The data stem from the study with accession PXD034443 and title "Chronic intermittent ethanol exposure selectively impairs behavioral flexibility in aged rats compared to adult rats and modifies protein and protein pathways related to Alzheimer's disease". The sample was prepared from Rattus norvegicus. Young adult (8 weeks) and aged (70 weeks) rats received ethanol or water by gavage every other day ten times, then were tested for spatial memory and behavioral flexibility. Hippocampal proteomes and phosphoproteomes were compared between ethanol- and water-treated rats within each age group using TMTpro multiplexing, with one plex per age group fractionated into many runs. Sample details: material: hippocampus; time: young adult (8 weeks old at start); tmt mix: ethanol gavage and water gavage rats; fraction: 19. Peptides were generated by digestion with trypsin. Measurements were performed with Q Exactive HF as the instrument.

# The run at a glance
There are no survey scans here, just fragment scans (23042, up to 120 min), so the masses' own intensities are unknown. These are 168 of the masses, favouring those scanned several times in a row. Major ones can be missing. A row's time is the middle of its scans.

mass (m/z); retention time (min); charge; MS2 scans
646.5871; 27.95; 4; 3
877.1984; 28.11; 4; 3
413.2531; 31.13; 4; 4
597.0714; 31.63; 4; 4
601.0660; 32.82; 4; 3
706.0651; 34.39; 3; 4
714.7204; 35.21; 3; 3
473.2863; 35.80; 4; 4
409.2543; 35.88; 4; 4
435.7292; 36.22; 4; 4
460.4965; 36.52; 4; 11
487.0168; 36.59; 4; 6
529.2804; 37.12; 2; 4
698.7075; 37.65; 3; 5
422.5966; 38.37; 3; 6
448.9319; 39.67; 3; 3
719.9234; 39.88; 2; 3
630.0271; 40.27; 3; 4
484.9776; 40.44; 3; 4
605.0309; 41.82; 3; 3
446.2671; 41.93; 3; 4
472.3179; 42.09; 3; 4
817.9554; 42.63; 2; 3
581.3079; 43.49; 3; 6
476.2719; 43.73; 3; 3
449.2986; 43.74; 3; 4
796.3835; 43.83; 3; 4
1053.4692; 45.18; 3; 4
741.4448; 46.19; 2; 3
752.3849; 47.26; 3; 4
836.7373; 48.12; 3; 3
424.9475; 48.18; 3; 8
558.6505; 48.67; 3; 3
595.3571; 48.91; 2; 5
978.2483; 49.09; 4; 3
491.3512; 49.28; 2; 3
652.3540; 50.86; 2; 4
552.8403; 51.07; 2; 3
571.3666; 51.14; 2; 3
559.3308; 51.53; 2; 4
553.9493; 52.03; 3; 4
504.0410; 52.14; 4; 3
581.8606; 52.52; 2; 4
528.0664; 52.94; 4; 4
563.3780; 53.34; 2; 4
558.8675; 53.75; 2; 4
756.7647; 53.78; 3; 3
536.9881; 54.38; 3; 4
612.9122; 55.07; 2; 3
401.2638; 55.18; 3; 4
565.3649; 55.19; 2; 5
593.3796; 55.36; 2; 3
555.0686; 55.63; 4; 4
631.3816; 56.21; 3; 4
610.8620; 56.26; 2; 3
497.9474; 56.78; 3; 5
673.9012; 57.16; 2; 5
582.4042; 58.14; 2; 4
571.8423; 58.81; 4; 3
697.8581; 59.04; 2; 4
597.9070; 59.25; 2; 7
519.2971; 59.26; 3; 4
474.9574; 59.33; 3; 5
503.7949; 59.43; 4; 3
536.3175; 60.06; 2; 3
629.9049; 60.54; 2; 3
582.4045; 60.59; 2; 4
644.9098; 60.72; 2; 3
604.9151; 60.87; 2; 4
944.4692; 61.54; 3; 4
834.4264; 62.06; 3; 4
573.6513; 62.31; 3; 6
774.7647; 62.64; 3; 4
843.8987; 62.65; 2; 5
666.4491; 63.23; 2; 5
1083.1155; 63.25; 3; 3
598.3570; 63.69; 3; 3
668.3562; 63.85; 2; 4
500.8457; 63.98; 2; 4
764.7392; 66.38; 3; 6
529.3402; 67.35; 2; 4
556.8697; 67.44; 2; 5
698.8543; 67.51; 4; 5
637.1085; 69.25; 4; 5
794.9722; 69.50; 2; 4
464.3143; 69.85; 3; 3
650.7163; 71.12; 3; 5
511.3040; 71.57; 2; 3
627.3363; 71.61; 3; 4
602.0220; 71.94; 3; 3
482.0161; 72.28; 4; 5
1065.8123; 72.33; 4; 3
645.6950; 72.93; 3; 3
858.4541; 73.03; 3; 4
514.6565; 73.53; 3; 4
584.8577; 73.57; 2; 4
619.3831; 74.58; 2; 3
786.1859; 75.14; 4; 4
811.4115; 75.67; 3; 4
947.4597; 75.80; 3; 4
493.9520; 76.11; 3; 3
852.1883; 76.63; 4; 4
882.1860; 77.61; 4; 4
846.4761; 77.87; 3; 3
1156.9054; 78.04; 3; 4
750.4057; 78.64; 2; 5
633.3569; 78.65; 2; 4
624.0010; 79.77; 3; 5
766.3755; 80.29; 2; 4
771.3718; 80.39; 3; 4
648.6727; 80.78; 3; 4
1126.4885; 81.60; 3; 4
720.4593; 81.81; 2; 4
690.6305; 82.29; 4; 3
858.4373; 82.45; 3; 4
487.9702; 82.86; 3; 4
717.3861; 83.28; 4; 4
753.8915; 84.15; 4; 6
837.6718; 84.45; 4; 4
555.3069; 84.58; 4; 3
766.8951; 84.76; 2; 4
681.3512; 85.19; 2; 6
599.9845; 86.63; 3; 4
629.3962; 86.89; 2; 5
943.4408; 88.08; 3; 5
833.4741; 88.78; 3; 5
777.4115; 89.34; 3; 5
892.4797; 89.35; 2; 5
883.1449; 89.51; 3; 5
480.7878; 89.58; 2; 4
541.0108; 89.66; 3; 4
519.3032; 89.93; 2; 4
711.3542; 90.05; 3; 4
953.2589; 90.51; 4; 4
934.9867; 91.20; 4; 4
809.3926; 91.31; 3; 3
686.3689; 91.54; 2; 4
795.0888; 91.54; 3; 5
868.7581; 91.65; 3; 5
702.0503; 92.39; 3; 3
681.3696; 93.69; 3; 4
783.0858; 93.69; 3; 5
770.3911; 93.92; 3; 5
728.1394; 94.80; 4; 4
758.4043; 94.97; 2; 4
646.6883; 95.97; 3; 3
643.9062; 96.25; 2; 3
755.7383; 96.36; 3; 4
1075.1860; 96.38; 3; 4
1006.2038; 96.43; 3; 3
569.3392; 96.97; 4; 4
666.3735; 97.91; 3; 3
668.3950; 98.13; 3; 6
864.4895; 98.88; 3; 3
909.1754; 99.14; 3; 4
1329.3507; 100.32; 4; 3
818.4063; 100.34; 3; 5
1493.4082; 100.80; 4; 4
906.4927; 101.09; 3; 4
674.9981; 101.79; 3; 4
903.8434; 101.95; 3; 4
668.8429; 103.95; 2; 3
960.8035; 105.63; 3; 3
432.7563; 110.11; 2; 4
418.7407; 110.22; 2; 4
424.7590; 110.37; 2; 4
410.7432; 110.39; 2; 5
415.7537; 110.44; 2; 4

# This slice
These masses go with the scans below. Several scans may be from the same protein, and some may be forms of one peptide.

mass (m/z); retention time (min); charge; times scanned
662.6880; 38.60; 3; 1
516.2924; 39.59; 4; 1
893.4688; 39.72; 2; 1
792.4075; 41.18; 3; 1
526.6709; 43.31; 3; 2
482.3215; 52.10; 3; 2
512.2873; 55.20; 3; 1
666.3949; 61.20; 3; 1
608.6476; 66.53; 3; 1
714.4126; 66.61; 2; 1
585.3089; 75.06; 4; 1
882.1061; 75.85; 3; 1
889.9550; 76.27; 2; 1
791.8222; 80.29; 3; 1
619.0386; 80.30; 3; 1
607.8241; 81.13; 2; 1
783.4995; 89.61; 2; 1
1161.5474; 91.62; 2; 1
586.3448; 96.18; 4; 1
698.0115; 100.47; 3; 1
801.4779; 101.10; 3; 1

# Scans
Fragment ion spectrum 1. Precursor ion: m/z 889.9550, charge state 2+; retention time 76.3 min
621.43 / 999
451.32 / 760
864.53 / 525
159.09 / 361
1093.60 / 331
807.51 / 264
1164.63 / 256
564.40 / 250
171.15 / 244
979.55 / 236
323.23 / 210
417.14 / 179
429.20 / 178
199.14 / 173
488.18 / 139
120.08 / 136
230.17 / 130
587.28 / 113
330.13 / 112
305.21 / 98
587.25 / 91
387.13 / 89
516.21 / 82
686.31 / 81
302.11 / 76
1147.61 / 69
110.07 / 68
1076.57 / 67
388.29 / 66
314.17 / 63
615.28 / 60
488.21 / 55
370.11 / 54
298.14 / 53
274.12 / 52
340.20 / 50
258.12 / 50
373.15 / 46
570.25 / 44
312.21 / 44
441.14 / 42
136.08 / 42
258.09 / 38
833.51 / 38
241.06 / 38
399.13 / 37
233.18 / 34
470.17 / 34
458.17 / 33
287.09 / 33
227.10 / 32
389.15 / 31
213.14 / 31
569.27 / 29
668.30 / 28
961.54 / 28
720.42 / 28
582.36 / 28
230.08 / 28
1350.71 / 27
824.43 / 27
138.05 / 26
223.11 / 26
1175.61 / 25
Rank 1: VVDDWANDGWGLK[+304.2071]
Confidence: almost certain
Protein: Calnexin (Canx, P35565)
Assigned peaks: 451.32 is y1; 564.40 is y2; 621.43 is y3; 807.51 is y4; 864.53 is y5; 979.55 is y6; 1093.60 is y7; 1164.63 is y8; 1350.71 is y9; 199.14 is b2; 314.17 is b3; 429.20 is b4; 615.28 is b5; 686.31 is b6; 961.54 is y6-H2O; 1076.57 is y7-NH3; 1147.61 is y8-NH3; 668.30 is b6-H2O; 171.15 is a2; 587.28 is a5; 230.08 is int(ND); 258.12 is int(WA); 274.12 is int(DW-CO); 302.11 is int(DW); 330.13 is int(VDD); 373.15 is int(DWA); 417.14 is int(DDW); 488.18 is int(DDWA); 516.21 is int(VDDW); 159.09 is W immonium; 305.21 is whole tag

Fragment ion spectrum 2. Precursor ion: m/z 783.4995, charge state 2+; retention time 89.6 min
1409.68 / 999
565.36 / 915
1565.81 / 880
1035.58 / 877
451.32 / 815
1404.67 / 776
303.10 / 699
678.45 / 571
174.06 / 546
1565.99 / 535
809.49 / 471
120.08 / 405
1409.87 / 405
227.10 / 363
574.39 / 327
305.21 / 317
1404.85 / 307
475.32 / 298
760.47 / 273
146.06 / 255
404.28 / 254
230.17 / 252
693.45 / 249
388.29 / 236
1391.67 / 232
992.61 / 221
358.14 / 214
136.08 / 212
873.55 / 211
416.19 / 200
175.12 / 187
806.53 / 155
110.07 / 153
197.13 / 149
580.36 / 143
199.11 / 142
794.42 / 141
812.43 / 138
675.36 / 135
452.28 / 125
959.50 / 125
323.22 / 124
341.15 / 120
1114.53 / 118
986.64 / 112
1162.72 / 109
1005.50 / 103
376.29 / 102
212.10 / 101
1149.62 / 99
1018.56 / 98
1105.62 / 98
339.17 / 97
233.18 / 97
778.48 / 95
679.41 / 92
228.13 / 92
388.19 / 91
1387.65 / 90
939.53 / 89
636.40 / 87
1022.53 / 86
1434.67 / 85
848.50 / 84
Rank 1: [+304.2071]-VAVWILEK[+304.2071]
Confidence: almost certain
Protein: Vang-like protein 2 (Vangl2, P84889)
Assigned peaks: 451.32 is y1; 580.36 is y2; 693.45 is y3; 806.53 is y4; 992.61 is y5; 1162.72 is y7; 404.28 is b1; 475.32 is b2; 574.39 is b3; 760.47 is b4; 873.55 is b5; 986.64 is b6; 376.29 is a1; 1565.99 is p; 305.21 is whole tag

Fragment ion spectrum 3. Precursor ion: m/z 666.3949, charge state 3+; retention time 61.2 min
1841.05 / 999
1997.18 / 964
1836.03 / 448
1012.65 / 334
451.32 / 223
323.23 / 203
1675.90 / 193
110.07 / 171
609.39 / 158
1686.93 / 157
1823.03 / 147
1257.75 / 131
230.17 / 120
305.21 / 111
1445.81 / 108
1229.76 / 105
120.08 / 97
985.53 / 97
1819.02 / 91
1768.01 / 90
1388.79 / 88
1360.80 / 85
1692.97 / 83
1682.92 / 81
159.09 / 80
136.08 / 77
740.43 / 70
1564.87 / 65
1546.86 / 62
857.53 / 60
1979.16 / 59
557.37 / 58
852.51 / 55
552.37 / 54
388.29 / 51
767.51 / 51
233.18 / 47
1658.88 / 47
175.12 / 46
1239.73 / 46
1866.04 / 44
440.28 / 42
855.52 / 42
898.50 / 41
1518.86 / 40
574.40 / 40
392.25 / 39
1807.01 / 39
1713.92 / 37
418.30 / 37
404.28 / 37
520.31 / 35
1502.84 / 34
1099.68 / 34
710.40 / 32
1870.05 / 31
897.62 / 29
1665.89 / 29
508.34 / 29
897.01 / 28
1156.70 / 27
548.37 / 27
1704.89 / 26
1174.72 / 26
Rank 1: [+304.2071]-LRPLLDSGTMGTK[+304.2071]
Confidence: almost certain
Protein: Ubiquitin-like modifier activating enzyme 6 (Uba6, A0ABK0LTY5)
Assigned peaks: 451.32 is y1; 552.37 is y2; 609.39 is y3; 740.43 is y4; 898.50 is y6; 985.53 is y7; 418.30 is b1; 574.40 is b2; 897.62 is b5; 1012.65 is b6; 1099.68 is b7; 1156.70 is b8; 1257.75 is b9; 1388.79 is b10; 1445.81 is b11; 1546.86 is b12; 557.37 is b2-NH3; 767.51 is b4-NH3; 1239.73 is b9-H2O; 1229.76 is a9; 1360.80 is a10; 1518.86 is a12; 1997.18 is p; 305.21 is whole tag

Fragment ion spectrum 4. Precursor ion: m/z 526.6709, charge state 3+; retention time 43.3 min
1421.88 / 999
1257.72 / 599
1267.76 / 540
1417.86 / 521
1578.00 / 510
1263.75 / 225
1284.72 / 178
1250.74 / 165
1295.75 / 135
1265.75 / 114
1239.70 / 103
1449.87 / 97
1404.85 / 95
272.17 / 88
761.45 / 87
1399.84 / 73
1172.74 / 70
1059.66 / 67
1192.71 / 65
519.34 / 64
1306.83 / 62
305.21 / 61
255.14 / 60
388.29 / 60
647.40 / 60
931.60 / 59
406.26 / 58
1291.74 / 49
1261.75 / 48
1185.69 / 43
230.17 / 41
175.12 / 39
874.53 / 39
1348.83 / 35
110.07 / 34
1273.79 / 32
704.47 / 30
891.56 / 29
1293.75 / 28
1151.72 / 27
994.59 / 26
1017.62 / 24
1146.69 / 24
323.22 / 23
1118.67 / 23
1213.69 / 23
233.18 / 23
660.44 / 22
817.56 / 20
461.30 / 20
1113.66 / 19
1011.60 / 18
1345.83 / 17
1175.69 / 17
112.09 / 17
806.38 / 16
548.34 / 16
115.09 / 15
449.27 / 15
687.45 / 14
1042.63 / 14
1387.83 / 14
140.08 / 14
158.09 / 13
Rank 1: [+304.2071]-TLQNLK[+304.2071]PR
Confidence: highly likely
Protein: F-box protein 41 (Fbxo41, A0A0G2K9A9)
Assigned peaks: 175.12 is y1; 272.17 is y2; 704.47 is y3; 817.56 is y4; 931.60 is y5; 1059.66 is y6; 1172.74 is y7; 406.26 is b1; 519.34 is b2; 647.40 is b3; 761.45 is b4; 874.53 is b5; 1306.83 is b6; 158.09 is y1-NH3; 255.14 is y2-NH3; 687.45 is y3-NH3; 1042.63 is y6-NH3; 1578.00 is p; 112.09 is R-NH3 immonium; 305.21 is whole tag

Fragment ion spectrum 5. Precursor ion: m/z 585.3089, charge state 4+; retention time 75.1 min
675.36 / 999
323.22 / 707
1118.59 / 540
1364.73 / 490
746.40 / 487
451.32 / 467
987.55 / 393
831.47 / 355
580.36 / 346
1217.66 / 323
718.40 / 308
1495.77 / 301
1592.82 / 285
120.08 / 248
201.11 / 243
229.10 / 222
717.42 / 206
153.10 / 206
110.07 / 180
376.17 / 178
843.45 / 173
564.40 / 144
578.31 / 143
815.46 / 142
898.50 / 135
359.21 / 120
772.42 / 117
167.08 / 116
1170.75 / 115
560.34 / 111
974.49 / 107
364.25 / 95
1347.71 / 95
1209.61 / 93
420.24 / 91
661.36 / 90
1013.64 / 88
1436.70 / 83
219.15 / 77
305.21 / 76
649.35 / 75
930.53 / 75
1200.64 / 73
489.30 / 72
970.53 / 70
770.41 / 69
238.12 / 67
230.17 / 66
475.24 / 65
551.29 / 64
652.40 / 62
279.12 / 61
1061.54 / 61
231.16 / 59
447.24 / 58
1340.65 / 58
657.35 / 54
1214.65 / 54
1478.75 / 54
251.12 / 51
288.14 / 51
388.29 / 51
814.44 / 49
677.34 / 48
Rank 1: [+304.2071]-PSADAPMFVMGVNHEK[+304.2071]
Confidence: almost certain
Protein: Glyceraldehyde-3-phosphate dehydrogenase (Gapdh, P04797)
Assigned peaks: 451.32 is y1; 580.36 is y2; 717.42 is y3; 359.21 is y3²⁺; 831.47 is y4; 930.53 is y5; 987.55 is y6; 1118.59 is y7; 1217.66 is y8; 1364.73 is y9; 1495.77 is y10; 1592.82 is y11; 489.30 is b2; 560.34 is b3; 675.36 is b4; 746.40 is b5; 843.45 is b6; 974.49 is b7; 814.44 is y4-NH3; 970.53 is y6-NH3; 551.29 is y7-NH3²⁺; 1200.64 is y8-NH3; 1347.71 is y9-NH3; 1478.75 is y10-NH3; 657.35 is b4-H2O; 718.40 is a5; 815.46 is a6; 201.11 is int(PM-CO); 229.10 is int(PM); 251.12 is int(MF-CO); 279.12 is int(MF); 288.14 is int(VMG); 376.17 is int(PMF); 475.24 is int(PMFV); 110.07 is H immonium; 120.08 is F immonium; 305.21 is whole tag

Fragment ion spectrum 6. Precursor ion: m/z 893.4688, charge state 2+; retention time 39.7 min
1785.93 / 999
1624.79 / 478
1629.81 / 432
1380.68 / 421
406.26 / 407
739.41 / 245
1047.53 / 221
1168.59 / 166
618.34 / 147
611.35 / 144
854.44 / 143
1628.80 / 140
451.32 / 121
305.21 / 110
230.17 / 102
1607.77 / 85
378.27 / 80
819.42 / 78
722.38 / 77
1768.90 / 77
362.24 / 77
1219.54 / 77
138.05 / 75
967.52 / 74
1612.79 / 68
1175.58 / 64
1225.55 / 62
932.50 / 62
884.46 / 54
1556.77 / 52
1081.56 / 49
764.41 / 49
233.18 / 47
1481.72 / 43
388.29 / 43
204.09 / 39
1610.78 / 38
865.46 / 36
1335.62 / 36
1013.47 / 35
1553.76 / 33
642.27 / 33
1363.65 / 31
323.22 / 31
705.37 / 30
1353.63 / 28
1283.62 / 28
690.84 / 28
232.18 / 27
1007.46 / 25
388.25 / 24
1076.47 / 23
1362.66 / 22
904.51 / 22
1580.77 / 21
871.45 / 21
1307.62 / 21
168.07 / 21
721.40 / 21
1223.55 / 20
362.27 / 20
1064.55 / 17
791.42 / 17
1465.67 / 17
Rank 1: [+304.2071]-TPDSNLDQC[+57.0215]K[+304.2071]
Confidence: almost certain
Protein: High affinity cationic amino acid transporter 1 (Slc7a1, P30823)
Assigned peaks: 451.32 is y1; 611.35 is y2; 739.41 is y3; 854.44 is y4; 967.52 is y5; 1081.56 is y6; 1168.59 is y7; 1283.62 is y8; 1380.68 is y9; 690.84 is y9²⁺; 406.26 is b1; 618.34 is b3; 705.37 is b4; 819.42 is b5; 932.50 is b6; 1047.53 is b7; 1175.58 is b8; 1335.62 is b9; 721.40 is y3-H2O; 722.38 is y3-NH3; 1362.66 is y9-H2O; 1363.65 is y9-NH3; 378.27 is a1; 791.42 is a5; 904.51 is a6; 1307.62 is a9; 884.46 is p-H2O²⁺; 1785.93 is p; 642.27 is int(PDSNLD); 305.21 is whole tag

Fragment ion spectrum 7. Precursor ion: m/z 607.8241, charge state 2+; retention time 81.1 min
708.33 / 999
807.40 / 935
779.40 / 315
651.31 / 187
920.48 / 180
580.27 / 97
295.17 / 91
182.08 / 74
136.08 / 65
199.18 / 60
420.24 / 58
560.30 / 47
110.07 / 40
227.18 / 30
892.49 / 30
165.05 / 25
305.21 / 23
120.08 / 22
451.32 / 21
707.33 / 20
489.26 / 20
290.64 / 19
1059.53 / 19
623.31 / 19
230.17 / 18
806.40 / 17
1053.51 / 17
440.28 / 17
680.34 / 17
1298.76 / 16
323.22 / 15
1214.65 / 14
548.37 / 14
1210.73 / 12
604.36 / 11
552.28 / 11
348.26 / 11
Rank 1: [+304.2071]-DC[+57.0215]AGVILY
Confidence: almost certain
Protein: Isovaleryl-CoA dehydrogenase, mitochondrial (Ivd, P12007)
Assigned peaks: 182.08 is y1; 295.17 is y2; 420.24 is b1; 580.27 is b2; 651.31 is b3; 708.33 is b4; 807.40 is b5; 920.48 is b6; 552.28 is a2; 623.31 is a3; 680.34 is a4; 779.40 is a5; 892.49 is a6; 199.18 is int(IL-CO); 227.18 is int(IL); 136.08 is Y immonium; 305.21 is whole tag

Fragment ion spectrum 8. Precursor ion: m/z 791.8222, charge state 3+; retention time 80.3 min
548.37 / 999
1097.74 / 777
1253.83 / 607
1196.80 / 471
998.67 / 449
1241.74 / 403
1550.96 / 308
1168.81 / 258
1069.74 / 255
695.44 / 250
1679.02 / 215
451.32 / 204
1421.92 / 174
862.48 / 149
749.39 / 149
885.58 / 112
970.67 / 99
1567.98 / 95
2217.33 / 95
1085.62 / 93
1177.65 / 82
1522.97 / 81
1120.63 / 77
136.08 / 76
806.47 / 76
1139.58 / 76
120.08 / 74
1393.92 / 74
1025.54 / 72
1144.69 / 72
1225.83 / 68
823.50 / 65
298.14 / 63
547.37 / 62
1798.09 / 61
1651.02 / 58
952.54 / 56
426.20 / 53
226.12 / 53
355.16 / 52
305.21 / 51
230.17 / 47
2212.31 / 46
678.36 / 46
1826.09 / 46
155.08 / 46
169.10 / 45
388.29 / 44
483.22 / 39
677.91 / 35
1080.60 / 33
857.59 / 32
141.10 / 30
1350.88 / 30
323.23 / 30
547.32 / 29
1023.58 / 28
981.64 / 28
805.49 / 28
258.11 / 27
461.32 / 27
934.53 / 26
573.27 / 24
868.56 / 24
Rank 1: [+304.2071]-RPTILLVVGPAEQFPK[+304.2071]
Confidence: almost certain
Protein: Solute carrier family 25 member 25 (Slc25a25, A0A8I6AFK8)
Assigned peaks: 451.32 is y1; 548.37 is y2; 695.44 is y3; 823.50 is y4; 952.54 is y5; 1023.58 is y6; 1120.63 is y7; 1177.65 is y8; 461.32 is b1; 885.58 is b5; 998.67 is b6; 1097.74 is b7; 1196.80 is b8; 1253.83 is b9; 1350.88 is b10; 1421.92 is b11; 1550.96 is b12; 1679.02 is b13; 1826.09 is b14; 805.49 is y4-H2O; 806.47 is y4-NH3; 934.53 is y5-H2O; 1798.09 is y14-H2O; 868.56 is b5-NH3; 981.64 is b6-NH3; 857.59 is a5; 970.67 is a6; 1069.74 is a7; 1168.81 is a8; 1225.83 is a9; 1393.92 is a11; 1522.97 is a12; 1651.02 is a13; 141.10 is int(PA-CO); 155.08 is int(GP); 169.10 is int(PA); 226.12 is int(GPA); 258.11 is int(EQ); 298.14 is int(PAE); 355.16 is int(GPAE); 426.20 is int(PAEQ); 573.27 is int(PAEQF); 120.08 is F immonium; 305.21 is whole tag

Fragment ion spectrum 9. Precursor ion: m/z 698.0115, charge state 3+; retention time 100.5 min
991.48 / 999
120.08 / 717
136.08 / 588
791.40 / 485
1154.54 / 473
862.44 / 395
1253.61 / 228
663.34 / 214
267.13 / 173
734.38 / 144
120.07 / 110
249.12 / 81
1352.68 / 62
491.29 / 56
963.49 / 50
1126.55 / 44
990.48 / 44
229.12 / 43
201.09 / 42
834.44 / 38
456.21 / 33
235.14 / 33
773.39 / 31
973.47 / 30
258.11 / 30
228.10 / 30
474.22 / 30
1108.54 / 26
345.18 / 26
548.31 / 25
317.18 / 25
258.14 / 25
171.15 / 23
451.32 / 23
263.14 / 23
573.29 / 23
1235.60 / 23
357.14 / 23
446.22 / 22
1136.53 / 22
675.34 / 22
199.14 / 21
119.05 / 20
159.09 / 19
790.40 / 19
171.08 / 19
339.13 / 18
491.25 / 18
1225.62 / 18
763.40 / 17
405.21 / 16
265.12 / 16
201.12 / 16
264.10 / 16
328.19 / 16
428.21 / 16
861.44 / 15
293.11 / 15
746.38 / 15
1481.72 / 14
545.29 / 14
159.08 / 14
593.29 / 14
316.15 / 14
Rank 1: [+304.2071]-WGDAGAEYVVESTGVFT
Confidence: almost certain
Protein: Glyceraldehyde-3-phosphate dehydrogenase (Gapdh, P04797)
Assigned peaks: 120.07 is y1; 267.13 is y2; 491.29 is b1; 548.31 is b2; 663.34 is b3; 734.38 is b4; 791.40 is b5; 862.44 is b6; 991.48 is b7; 1154.54 is b8; 1253.61 is b9; 1352.68 is b10; 1481.72 is b11; 249.12 is y2-H2O; 405.21 is y4-H2O; 593.29 is y6-H2O; 773.39 is b5-H2O; 973.47 is b7-H2O; 1136.53 is b8-H2O; 1235.60 is b9-H2O; 763.40 is a5; 834.44 is a6; 963.49 is a7; 1126.55 is a8; 1225.62 is a9; 159.08 is int(TG); 171.15 is int(VV-CO); 199.14 is int(VV); 201.09 is int(AE); 201.12 is int(VE-CO); 229.12 is int(VE); 235.14 is int(YV-CO); 258.11 is int(GAE); 258.14 is int(TGV); 263.14 is int(YV); 265.12 is int(EY-CO); 293.11 is int(EY); 316.15 is int(VES); 328.19 is int(VVE); 345.18 is int(STGV); 491.25 is int(EYVV); 120.08 is F immonium; 136.08 is Y immonium; 159.09 is W immonium

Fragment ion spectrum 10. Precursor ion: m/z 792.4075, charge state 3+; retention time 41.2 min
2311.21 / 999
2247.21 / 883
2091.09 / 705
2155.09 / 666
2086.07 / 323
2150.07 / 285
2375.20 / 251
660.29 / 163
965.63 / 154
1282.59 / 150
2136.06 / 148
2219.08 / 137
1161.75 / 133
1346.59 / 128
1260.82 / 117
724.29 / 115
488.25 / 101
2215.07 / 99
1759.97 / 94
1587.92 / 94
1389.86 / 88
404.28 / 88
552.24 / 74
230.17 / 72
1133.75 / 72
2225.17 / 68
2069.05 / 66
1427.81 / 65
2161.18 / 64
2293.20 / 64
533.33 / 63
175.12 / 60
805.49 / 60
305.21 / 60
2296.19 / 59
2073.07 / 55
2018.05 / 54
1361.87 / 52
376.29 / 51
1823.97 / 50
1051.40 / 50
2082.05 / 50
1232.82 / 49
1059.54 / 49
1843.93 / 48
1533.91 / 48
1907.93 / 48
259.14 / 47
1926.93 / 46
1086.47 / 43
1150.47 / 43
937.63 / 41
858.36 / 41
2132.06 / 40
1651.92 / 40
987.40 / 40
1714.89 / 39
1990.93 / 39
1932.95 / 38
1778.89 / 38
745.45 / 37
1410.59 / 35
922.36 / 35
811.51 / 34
Rank 1: [+304.2071]-VEK[+304.2071]PVVEM[+15.9949]DGDEM[+15.9949]TR
Confidence: almost certain
Protein: Isocitrate dehydrogenase [NADP], mitochondrial (Idh2, P56574)
Assigned peaks: 175.12 is y1; 552.24 is y4; 724.29 is y6; 1410.59 is y12; 404.28 is b1; 533.33 is b2; 965.63 is b3; 1161.75 is b5; 1260.82 is b6; 1389.86 is b7; 1651.92 is b9; 1823.97 is b11; 259.14 is y2-NH3; 488.25 is y4-CH4SO; 660.29 is y6-CH4SO; 922.36 is y8-CH4SO; 1051.40 is y9-CH4SO; 1150.47 is y10-CH4SO; 1346.59 is y12-CH4SO; 1778.89 is y13-CH4SO; 1907.93 is y14-CH4SO; 1587.92 is b9-CH4SO; 1759.97 is b11-CH4SO; 2082.05 is b13-H2O; 376.29 is a1; 937.63 is a3; 1133.75 is a5; 1232.82 is a6; 1361.87 is a7; 2375.20 is p; 305.21 is whole tag

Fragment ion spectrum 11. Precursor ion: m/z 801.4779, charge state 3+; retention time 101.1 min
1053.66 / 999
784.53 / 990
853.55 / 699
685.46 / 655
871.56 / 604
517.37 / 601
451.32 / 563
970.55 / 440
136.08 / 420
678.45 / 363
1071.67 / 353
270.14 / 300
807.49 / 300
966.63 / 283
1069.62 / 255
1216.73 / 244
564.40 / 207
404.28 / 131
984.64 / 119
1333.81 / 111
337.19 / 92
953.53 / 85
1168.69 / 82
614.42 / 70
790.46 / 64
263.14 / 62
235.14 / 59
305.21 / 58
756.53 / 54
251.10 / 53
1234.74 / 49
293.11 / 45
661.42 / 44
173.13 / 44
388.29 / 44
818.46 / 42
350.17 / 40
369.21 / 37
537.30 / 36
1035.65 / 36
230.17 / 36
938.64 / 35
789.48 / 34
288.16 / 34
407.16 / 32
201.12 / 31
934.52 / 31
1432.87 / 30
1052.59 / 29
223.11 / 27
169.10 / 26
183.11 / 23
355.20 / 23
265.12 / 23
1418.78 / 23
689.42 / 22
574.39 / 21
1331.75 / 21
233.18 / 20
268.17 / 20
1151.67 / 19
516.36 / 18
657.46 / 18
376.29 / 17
Rank 1: [+304.2071]-VIPAVSISYVVYENLK[+304.2071]
Confidence: almost certain
Protein: Solute carrier family 25 member 25 (Slc25a25, A0A8I6AFK8)
Assigned peaks: 451.32 is y1; 564.40 is y2; 678.45 is y3; 807.49 is y4; 970.55 is y5; 1069.62 is y6; 1168.69 is y7; 1331.75 is y8; 1418.78 is y9; 404.28 is b1; 517.37 is b2; 614.42 is b3; 685.46 is b4; 784.53 is b5; 871.56 is b6; 984.64 is b7; 1071.67 is b8; 1234.74 is b9; 1333.81 is b10; 1432.87 is b11; 661.42 is y3-NH3; 789.48 is y4-H2O; 790.46 is y4-NH3; 953.53 is y5-NH3; 1052.59 is y6-NH3; 1151.67 is y7-NH3; 934.52 is y14-H2O²⁺; 853.55 is b6-H2O; 966.63 is b7-H2O; 1053.66 is b8-H2O; 1216.73 is b9-H2O; 376.29 is a1; 657.46 is a4; 756.53 is a5; 169.10 is int(PA); 173.13 is int(SI-CO); 183.11 is int(SI-H2O); 201.12 is int(SI); 223.11 is int(SY-CO); 235.14 is int(YV-CO); 251.10 is int(SY); 263.14 is int(YV); 265.12 is int(YE-CO); 268.17 is int(PAV); 270.14 is int(SIS-H2O); 288.16 is int(SIS); 293.11 is int(YE); 350.17 is int(SYV); 355.20 is int(PAVS); 407.16 is int(YEN); 136.08 is Y immonium; 305.21 is whole tag

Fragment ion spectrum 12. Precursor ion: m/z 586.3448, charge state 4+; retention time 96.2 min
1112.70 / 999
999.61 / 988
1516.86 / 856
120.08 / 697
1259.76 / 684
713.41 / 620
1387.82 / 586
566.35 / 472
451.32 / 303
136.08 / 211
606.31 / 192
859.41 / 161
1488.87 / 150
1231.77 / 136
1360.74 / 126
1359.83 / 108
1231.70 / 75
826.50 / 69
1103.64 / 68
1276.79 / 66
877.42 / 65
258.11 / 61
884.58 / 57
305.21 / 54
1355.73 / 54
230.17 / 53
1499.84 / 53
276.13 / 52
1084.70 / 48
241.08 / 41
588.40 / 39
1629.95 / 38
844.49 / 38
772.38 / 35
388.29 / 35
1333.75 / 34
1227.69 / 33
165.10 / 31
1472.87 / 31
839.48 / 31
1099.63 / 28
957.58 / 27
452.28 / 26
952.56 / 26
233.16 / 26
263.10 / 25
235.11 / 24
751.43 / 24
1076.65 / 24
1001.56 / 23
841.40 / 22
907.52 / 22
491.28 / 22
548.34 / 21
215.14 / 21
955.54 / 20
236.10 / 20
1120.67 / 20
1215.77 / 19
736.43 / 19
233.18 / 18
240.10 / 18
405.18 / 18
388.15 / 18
Rank 1: [+304.2071]-FK[+304.2071]DIFQEIFDK[+304.2071]
Confidence: almost certain
Protein: Isocitrate dehydrogenase [NADP], mitochondrial (Idh2, P56574)
Assigned peaks: 451.32 is y1; 566.35 is y2; 713.41 is y3; 826.50 is y4; 955.54 is y5; 452.28 is b1; 884.58 is b2; 999.61 is b3; 1112.70 is b4; 1259.76 is b5; 1387.82 is b6; 1516.86 is b7; 1629.95 is b8; 548.34 is y2-H2O; 1499.84 is b7-NH3; 1084.70 is a4; 1231.77 is a5; 1359.83 is a6; 1488.87 is a7; 235.11 is int(FD-CO); 240.10 is int(QE-H2O); 258.11 is int(QE); 263.10 is int(FD); 276.13 is int(FQ); 405.18 is int(FQE); 120.08 is F immonium; 305.21 is whole tag

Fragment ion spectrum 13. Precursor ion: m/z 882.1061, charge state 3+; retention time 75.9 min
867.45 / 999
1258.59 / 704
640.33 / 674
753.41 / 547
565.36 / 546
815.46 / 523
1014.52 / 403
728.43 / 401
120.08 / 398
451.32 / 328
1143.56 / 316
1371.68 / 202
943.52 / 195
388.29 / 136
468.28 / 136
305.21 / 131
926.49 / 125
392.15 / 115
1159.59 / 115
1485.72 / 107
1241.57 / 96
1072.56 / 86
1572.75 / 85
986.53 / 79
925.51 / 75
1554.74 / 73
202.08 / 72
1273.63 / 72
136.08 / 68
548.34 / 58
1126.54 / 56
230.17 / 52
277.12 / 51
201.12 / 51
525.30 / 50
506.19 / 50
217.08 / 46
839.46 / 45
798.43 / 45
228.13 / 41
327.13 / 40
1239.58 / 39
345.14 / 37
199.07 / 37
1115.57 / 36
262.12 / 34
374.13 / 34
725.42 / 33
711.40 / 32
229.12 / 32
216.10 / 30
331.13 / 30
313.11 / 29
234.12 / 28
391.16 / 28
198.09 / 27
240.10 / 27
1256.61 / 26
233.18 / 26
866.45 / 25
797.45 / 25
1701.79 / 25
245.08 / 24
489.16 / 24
Rank 1: [+304.2071]-YGDINFEDLNSEQSYNK[+304.2071]
Confidence: almost certain
Protein: Retinol dehydrogenase 14 (Rdh14, A6HAN7)
Assigned peaks: 451.32 is y1; 565.36 is y2; 728.43 is y3; 815.46 is y4; 943.52 is y5; 1072.56 is y6; 1159.59 is y7; 1273.63 is y8; 468.28 is b1; 525.30 is b2; 640.33 is b3; 753.41 is b4; 867.45 is b5; 1014.52 is b6; 1143.56 is b7; 1258.59 is b8; 1371.68 is b9; 1485.72 is b10; 1572.75 is b11; 1701.79 is b12; 548.34 is y2-NH3; 711.40 is y3-NH3; 797.45 is y4-H2O; 798.43 is y4-NH3; 925.51 is y5-H2O; 926.49 is y5-NH3; 1256.61 is y8-NH3; 1126.54 is b7-NH3; 1241.57 is b8-NH3; 1554.74 is b11-H2O; 725.42 is a4; 839.46 is a5; 986.53 is a6; 1115.57 is a7; 198.09 is int(QS-H2O); 199.07 is int(SE-H2O); 201.12 is int(DI-CO); 202.08 is int(NS); 216.10 is int(QS); 217.08 is int(SE); 228.13 is int(IN); 229.12 is int(DI); 234.12 is int(NF-CO); 245.08 is int(ED); 262.12 is int(NF); 277.12 is int(FE); 313.11 is int(NSE-H2O); 327.13 is int(SEQ-H2O); 331.13 is int(NSE); 345.14 is int(SEQ); 374.13 is int(FED-H2O); 391.16 is int(NFE); 392.15 is int(FED); 506.19 is int(NFED); 120.08 is F immonium; 136.08 is Y immonium; 305.21 is whole tag

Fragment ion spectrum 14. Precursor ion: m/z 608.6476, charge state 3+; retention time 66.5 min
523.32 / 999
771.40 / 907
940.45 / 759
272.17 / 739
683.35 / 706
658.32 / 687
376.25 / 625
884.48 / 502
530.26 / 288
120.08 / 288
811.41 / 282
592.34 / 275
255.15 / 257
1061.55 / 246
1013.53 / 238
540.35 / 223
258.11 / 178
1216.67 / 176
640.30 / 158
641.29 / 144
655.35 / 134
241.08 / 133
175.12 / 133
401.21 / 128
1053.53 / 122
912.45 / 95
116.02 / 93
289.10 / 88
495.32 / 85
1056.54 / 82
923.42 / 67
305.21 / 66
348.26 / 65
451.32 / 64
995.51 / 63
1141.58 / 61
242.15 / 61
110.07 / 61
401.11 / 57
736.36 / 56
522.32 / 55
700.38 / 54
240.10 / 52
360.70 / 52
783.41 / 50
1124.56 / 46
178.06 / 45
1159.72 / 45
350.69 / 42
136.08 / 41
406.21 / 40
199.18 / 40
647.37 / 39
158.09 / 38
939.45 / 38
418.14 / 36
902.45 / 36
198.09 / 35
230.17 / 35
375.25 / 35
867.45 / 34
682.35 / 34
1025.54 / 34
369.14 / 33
Rank 1: [+304.2071]-AFC[+57.0215]QELLQEEPR
Confidence: almost certain
Protein: Retinol dehydrogenase 14 (Rdh14, A6HAN7)
Assigned peaks: 175.12 is y1; 272.17 is y2; 401.21 is y3; 530.26 is y4; 658.32 is y5; 771.40 is y6; 884.48 is y7; 1013.53 is y8; 1141.58 is y9; 376.25 is b1; 523.32 is b2; 683.35 is b3; 811.41 is b4; 940.45 is b5; 1053.53 is b6; 158.09 is y1-NH3; 255.15 is y2-NH3; 640.30 is y5-H2O; 641.29 is y5-NH3; 867.45 is y7-NH3; 995.51 is y8-H2O; 1124.56 is y9-NH3; 923.42 is b5-NH3; 348.26 is a1; 495.32 is a2; 655.35 is a3; 783.41 is a4; 912.45 is a5; 1025.54 is a6; 240.10 is int(QE-H2O); 242.15 is int(LQ); 258.11 is int(QE); 289.10 is int(C[+57.0215]Q); 418.14 is int(C[+57.0215]QE); 120.08 is F immonium; 305.21 is whole tag

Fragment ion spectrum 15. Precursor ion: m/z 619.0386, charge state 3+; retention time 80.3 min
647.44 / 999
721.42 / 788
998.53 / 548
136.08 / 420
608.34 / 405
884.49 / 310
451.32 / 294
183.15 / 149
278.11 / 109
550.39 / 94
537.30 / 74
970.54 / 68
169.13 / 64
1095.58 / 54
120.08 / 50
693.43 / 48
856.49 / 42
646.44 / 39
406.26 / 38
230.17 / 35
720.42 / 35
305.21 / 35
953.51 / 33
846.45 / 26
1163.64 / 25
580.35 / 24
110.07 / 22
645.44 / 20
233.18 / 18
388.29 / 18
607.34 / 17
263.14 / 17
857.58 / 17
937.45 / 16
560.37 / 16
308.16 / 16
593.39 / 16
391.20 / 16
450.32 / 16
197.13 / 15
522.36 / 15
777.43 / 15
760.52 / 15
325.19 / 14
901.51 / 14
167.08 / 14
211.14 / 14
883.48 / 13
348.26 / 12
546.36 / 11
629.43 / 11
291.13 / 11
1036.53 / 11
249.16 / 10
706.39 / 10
Rank 1: [+304.2071]-TMALYNPIPVK[+304.2071]
Confidence: almost certain
Protein: Voltage-dependent N-type calcium channel subunit alpha-1B (Cacna1b, Q02294)
Assigned peaks: 451.32 is y1; 550.39 is y2; 647.44 is y3; 760.52 is y4; 857.58 is y5; 406.26 is b1; 537.30 is b2; 608.34 is b3; 721.42 is b4; 884.49 is b5; 998.53 is b6; 1095.58 is b7; 629.43 is y3-H2O; 580.35 is a3; 693.43 is a4; 856.49 is a5; 970.54 is a6; 169.13 is int(PV-CO); 183.15 is int(PI-CO); 197.13 is int(PV); 211.14 is int(PI); 278.11 is int(YN); 325.19 is int(NPI); 391.20 is int(LYN); 136.08 is Y immonium; 305.21 is whole tag

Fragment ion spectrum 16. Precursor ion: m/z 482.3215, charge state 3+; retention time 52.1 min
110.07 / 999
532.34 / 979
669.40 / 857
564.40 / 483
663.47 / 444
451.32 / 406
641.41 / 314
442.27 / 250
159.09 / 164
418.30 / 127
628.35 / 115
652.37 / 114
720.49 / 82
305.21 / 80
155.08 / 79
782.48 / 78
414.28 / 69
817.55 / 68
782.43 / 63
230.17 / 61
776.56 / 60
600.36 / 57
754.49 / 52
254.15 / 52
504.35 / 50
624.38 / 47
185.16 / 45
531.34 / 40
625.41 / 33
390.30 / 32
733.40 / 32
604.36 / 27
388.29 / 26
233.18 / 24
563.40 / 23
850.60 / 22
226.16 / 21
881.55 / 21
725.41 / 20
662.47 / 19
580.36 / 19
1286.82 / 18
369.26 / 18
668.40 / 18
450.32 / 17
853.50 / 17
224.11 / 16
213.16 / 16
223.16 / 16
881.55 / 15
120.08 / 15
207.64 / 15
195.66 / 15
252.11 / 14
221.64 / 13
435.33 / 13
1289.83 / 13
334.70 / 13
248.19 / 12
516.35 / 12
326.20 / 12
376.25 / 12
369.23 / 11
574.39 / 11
Rank 1: [+304.2071]-INHIVLK[+304.2071]
Confidence: almost certain
Protein: RCR-type E3 ubiquitin transferase (Mycbp2, A0A8I6A2N3)
Assigned peaks: 451.32 is y1; 564.40 is y2; 663.47 is y3; 776.56 is y4; 418.30 is b1; 532.34 is b2; 669.40 is b3; 782.48 is b4; 881.55 is b5; 652.37 is b3-NH3; 326.20 is b3-H2O²⁺; 390.30 is a1; 504.35 is a2; 641.41 is a3; 754.49 is a4; 185.16 is int(IV-CO); 213.16 is int(IV); 224.11 is int(NH-CO); 252.11 is int(NH); 110.07 is H immonium; 305.21 is whole tag

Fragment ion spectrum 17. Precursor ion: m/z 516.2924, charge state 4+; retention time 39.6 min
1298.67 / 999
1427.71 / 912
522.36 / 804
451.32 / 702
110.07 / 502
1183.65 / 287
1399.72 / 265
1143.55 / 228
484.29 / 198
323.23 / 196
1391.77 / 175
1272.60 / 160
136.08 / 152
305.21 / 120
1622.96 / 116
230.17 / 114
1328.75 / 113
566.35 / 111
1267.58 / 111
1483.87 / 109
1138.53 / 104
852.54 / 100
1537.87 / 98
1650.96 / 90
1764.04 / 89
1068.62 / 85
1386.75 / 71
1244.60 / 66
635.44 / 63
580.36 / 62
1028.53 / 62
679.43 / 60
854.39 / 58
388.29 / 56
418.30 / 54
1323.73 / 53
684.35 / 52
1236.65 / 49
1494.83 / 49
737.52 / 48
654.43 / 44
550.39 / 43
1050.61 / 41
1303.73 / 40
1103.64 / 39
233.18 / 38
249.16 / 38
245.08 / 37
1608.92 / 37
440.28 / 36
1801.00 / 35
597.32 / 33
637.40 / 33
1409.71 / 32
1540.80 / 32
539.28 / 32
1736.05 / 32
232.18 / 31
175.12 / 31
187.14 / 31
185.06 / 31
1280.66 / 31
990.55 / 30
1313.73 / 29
Rank 1: [+304.2071]-K[+304.2071]DDTDDEIAK[+304.2071]
Confidence: almost certain
Protein: Calnexin (Canx, P35565)
Assigned peaks: 451.32 is y1; 522.36 is y2; 635.44 is y3; 737.52 is b1; 852.54 is b2; 484.29 is b3²⁺; 1068.62 is b4; 1183.65 is b5; 1298.67 is b6; 1427.71 is b7; 1540.80 is b8; 1050.61 is b4-H2O; 1280.66 is b6-H2O; 1409.71 is b7-H2O; 1399.72 is a7; 245.08 is int(DE); 305.21 is whole tag

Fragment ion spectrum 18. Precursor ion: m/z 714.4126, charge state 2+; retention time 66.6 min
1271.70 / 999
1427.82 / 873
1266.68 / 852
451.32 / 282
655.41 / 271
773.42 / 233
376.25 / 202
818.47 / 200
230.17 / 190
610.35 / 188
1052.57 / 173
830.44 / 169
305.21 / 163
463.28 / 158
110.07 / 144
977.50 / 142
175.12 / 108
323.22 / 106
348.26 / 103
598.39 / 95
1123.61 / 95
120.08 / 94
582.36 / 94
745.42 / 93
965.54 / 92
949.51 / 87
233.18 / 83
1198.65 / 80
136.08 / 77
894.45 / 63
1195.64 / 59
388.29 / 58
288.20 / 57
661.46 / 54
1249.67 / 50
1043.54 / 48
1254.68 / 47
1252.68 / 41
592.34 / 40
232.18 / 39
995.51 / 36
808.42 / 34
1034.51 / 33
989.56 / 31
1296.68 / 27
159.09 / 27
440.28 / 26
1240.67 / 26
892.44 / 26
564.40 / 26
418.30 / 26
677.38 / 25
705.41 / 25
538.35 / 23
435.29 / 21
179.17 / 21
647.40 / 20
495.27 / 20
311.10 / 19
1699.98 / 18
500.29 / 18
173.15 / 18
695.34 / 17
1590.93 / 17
Rank 1: [+304.2071]-ASFYGFK[+304.2071]
Confidence: almost certain
Protein: RCR-type E3 ubiquitin transferase (Mycbp2, A0A8I6A2N3)
Assigned peaks: 451.32 is y1; 598.39 is y2; 655.41 is y3; 818.47 is y4; 965.54 is y5; 1052.57 is y6; 376.25 is b1; 463.28 is b2; 610.35 is b3; 773.42 is b4; 830.44 is b5; 977.50 is b6; 592.34 is b3-H2O; 348.26 is a1; 435.29 is a2; 582.36 is a3; 745.42 is a4; 949.51 is a6; 705.41 is p-H2O²⁺; 1427.82 is p; 120.08 is F immonium; 136.08 is Y immonium; 305.21 is whole tag

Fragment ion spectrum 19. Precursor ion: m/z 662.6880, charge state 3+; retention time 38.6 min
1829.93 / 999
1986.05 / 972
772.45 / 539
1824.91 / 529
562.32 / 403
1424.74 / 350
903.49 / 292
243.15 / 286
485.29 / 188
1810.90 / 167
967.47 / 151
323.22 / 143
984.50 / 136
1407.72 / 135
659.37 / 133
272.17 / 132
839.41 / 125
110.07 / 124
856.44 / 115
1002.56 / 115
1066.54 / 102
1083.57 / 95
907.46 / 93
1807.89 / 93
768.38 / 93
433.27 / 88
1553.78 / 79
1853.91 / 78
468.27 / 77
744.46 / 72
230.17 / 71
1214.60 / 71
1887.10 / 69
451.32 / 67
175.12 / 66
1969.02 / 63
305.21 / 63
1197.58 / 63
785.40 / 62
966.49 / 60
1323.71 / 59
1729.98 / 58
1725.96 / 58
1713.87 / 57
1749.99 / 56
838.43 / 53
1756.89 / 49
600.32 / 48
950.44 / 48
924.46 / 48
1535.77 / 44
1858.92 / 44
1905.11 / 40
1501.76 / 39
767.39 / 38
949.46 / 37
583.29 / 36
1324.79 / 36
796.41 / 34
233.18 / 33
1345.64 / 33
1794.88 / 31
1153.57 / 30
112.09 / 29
Rank 1: [+304.2071]-QEPLMVQANADGRPR
Confidence: almost certain
Protein: Tubby protein homolog (Tub, O88808)
Assigned peaks: 175.12 is y1; 272.17 is y2; 485.29 is y4; 243.15 is y4²⁺; 600.32 is y5; 785.40 is y7; 856.44 is y8; 984.50 is y9; 1083.57 is y10; 1214.60 is y11; 1424.74 is y13; 1553.78 is y14; 433.27 is b1; 562.32 is b2; 659.37 is b3; 772.45 is b4; 903.49 is b5; 1002.56 is b6; 1501.76 is b11; 468.27 is y4-NH3; 583.29 is y5-NH3; 767.39 is y7-H2O; 768.38 is y7-NH3; 838.43 is y8-H2O; 839.41 is y8-NH3; 966.49 is y9-H2O; 967.47 is y9-NH3; 1066.54 is y10-NH3; 1197.58 is y11-NH3; 1407.72 is y13-NH3; 1535.77 is y14-H2O; 744.46 is a4; 1986.05 is p; 112.09 is R-NH3 immonium; 305.21 is whole tag

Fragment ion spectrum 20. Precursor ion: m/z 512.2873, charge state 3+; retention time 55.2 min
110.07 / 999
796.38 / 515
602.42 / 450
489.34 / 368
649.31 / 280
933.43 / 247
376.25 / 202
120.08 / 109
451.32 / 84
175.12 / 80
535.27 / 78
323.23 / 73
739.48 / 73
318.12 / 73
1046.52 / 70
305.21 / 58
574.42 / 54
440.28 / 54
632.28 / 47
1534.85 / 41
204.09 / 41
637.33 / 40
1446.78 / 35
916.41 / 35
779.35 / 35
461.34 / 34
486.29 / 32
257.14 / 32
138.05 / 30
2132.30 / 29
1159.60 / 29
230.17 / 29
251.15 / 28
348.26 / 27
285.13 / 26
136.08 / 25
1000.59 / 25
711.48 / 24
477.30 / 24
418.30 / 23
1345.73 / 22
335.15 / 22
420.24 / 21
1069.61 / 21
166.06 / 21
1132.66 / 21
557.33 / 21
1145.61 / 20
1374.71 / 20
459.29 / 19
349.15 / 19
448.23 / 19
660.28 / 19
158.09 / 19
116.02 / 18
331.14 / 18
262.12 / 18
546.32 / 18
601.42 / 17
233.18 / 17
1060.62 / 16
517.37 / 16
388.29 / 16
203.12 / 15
Rank 1: [+304.2071]-ALLHFNSIC[+57.0215]R
Confidence: almost certain
Protein: F-box protein 41 (Fbxo41, A0A0G2K9A9)
Assigned peaks: 175.12 is y1; 335.15 is y2; 448.23 is y3; 535.27 is y4; 649.31 is y5; 796.38 is y6; 933.43 is y7; 1046.52 is y8; 1159.60 is y9; 376.25 is b1; 489.34 is b2; 602.42 is b3; 739.48 is b4; 1000.59 is b6; 158.09 is y1-NH3; 318.12 is y2-NH3; 632.28 is y5-NH3; 779.35 is y6-NH3; 916.41 is y7-NH3; 1069.61 is b7-H2O; 348.26 is a1; 461.34 is a2; 574.42 is a3; 711.48 is a4; 1534.85 is p; 251.15 is int(LH); 257.14 is int(HF-CO); 262.12 is int(FN); 285.13 is int(HF); 331.14 is int(FNS-H2O); 349.15 is int(FNS); 110.07 is H immonium; 120.08 is F immonium; 305.21 is whole tag

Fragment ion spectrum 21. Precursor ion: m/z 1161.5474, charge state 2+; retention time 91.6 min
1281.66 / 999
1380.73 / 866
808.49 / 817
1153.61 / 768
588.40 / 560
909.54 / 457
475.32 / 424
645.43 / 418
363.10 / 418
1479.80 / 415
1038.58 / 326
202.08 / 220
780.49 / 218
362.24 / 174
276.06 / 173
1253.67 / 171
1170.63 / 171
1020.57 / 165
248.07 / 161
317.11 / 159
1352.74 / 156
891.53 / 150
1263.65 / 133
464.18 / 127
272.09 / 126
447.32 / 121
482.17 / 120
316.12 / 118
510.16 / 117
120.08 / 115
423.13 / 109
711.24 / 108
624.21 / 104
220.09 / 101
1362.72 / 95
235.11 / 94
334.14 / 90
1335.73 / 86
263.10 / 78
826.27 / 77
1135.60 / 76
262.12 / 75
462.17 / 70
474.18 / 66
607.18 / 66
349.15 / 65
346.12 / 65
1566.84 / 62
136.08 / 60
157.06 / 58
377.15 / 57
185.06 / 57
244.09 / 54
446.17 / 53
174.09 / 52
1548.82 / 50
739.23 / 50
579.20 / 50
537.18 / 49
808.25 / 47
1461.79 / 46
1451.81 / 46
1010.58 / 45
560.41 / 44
Rank 1: [+304.2071]-GILGYTEDQVVSC[+57.0215]DFNSN
Confidence: almost certain
Protein: Glyceraldehyde-3-phosphate dehydrogenase (Gapdh, P04797)
Assigned peaks: 220.09 is y2; 334.14 is y3; 362.24 is b1; 475.32 is b2; 588.40 is b3; 645.43 is b4; 808.49 is b5; 909.54 is b6; 1038.58 is b7; 1153.61 is b8; 1281.66 is b9; 1380.73 is b10; 1479.80 is b11; 1566.84 is b12; 202.08 is y2-H2O; 316.12 is y3-H2O; 317.11 is y3-NH3; 464.18 is y4-NH3; 579.20 is y5-NH3; 739.23 is y6-NH3; 826.27 is y7-NH3; 891.53 is b6-H2O; 1020.57 is b7-H2O; 1135.60 is b8-H2O; 1263.65 is b9-H2O; 1362.72 is b10-H2O; 1461.79 is b11-H2O; 1548.82 is b12-H2O; 447.32 is a2; 560.41 is a3; 780.49 is a5; 1010.58 is a7; 1253.67 is a9; 1352.74 is a10; 1451.81 is a11; 235.11 is int(DF-CO); 244.09 is int(DQ); 248.07 is int(SC[+57.0215]); 262.12 is int(FN); 263.10 is int(DF); 276.06 is int(C[+57.0215]D); 346.12 is int(TED); 349.15 is int(FNS); 363.10 is int(SC[+57.0215]D); 377.15 is int(DFN); 423.13 is int(C[+57.0215]DF); 462.17 is int(VSC[+57.0215]D); 474.18 is int(TEDQ); 510.16 is int(SC[+57.0215]DF); 537.18 is int(C[+57.0215]DFN); 120.08 is F immonium; 136.08 is Y immonium

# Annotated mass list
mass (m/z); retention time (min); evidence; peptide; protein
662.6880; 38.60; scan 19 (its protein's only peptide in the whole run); [+304.2071]-QEPLMVQANADGRPR; Tub (rests on one peptide)
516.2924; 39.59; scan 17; [+304.2071]-K[+304.2071]DDTDDEIAK[+304.2071]; Canx
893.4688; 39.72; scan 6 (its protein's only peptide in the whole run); [+304.2071]-TPDSNLDQC[+57.0215]K[+304.2071]; Slc7a1 (rests on one peptide)
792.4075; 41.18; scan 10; [+304.2071]-VEK[+304.2071]PVVEM[+15.9949]DGDEM[+15.9949]TR; Idh2
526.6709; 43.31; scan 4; [+304.2071]-TLQNLK[+304.2071]PR; Fbxo41
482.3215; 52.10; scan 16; [+304.2071]-INHIVLK[+304.2071]; Mycbp2
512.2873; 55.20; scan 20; [+304.2071]-ALLHFNSIC[+57.0215]R; Fbxo41
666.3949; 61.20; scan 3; [+304.2071]-LRPLLDSGTMGTK[+304.2071]; Uba6
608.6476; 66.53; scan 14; [+304.2071]-AFC[+57.0215]QELLQEEPR; Rdh14
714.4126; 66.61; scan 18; [+304.2071]-ASFYGFK[+304.2071]; Mycbp2
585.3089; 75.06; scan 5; [+304.2071]-PSADAPMFVMGVNHEK[+304.2071]; Gapdh
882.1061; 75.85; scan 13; [+304.2071]-YGDINFEDLNSEQSYNK[+304.2071]; Rdh14
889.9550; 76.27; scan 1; VVDDWANDGWGLK[+304.2071]; Canx
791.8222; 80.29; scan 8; [+304.2071]-RPTILLVVGPAEQFPK[+304.2071]; Slc25a25
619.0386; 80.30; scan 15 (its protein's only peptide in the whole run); [+304.2071]-TMALYNPIPVK[+304.2071]; Cacna1b (rests on one peptide)
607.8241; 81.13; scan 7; [+304.2071]-DC[+57.0215]AGVILY; Ivd
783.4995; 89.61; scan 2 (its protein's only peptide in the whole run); [+304.2071]-VAVWILEK[+304.2071]; Vangl2 (rests on one peptide)
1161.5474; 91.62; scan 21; [+304.2071]-GILGYTEDQVVSC[+57.0215]DFNSN; Gapdh
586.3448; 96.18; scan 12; [+304.2071]-FK[+304.2071]DIFQEIFDK[+304.2071]; Idh2
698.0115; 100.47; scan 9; [+304.2071]-WGDAGAEYVVESTGVFT; Gapdh
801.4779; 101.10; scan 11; [+304.2071]-VIPAVSISYVVYENLK[+304.2071]; Slc25a25

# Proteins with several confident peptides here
- Scans 1 and 17: 2 peptides of Calnexin (Canx, P35565). These scans cover residues 91-100 and 447-459 of its 591 residues.
- Scans 4 and 20: 2 peptides of F-box protein 41 (Fbxo41, A0A0G2K9A9). These scans cover residues 616-623 and 809-818 of its 952 residues.
- Scans 5, 9 and 21: 3 peptides of Glyceraldehyde-3-phosphate dehydrogenase (Gapdh, P04797). These scans cover residues 85-101, 122-137 and 270-287 of its 333 residues.
- Scans 8 and 11: 2 peptides of Solute carrier family 25 member 25 (Slc25a25, A0A8I6AFK8). These scans cover residues 58-73 and 478-493 of its 501 residues.
- Scans 10 and 12: 2 peptides of Isocitrate dehydrogenase [NADP], mitochondrial (Idh2, P56574). These scans cover residues 46-60 and 262-272 of its 452 residues.
- Scans 13 and 14: 2 peptides of Retinol dehydrogenase 14 (Rdh14, A6HAN7). These scans cover residues 122-133 and 195-211 of its 334 residues.
- Scans 16 and 18: 2 peptides of RCR-type E3 ubiquitin transferase (Mycbp2, A0A8I6A2N3). These scans cover residues 2246-2252 and 4669-4675 of its 4865 residues.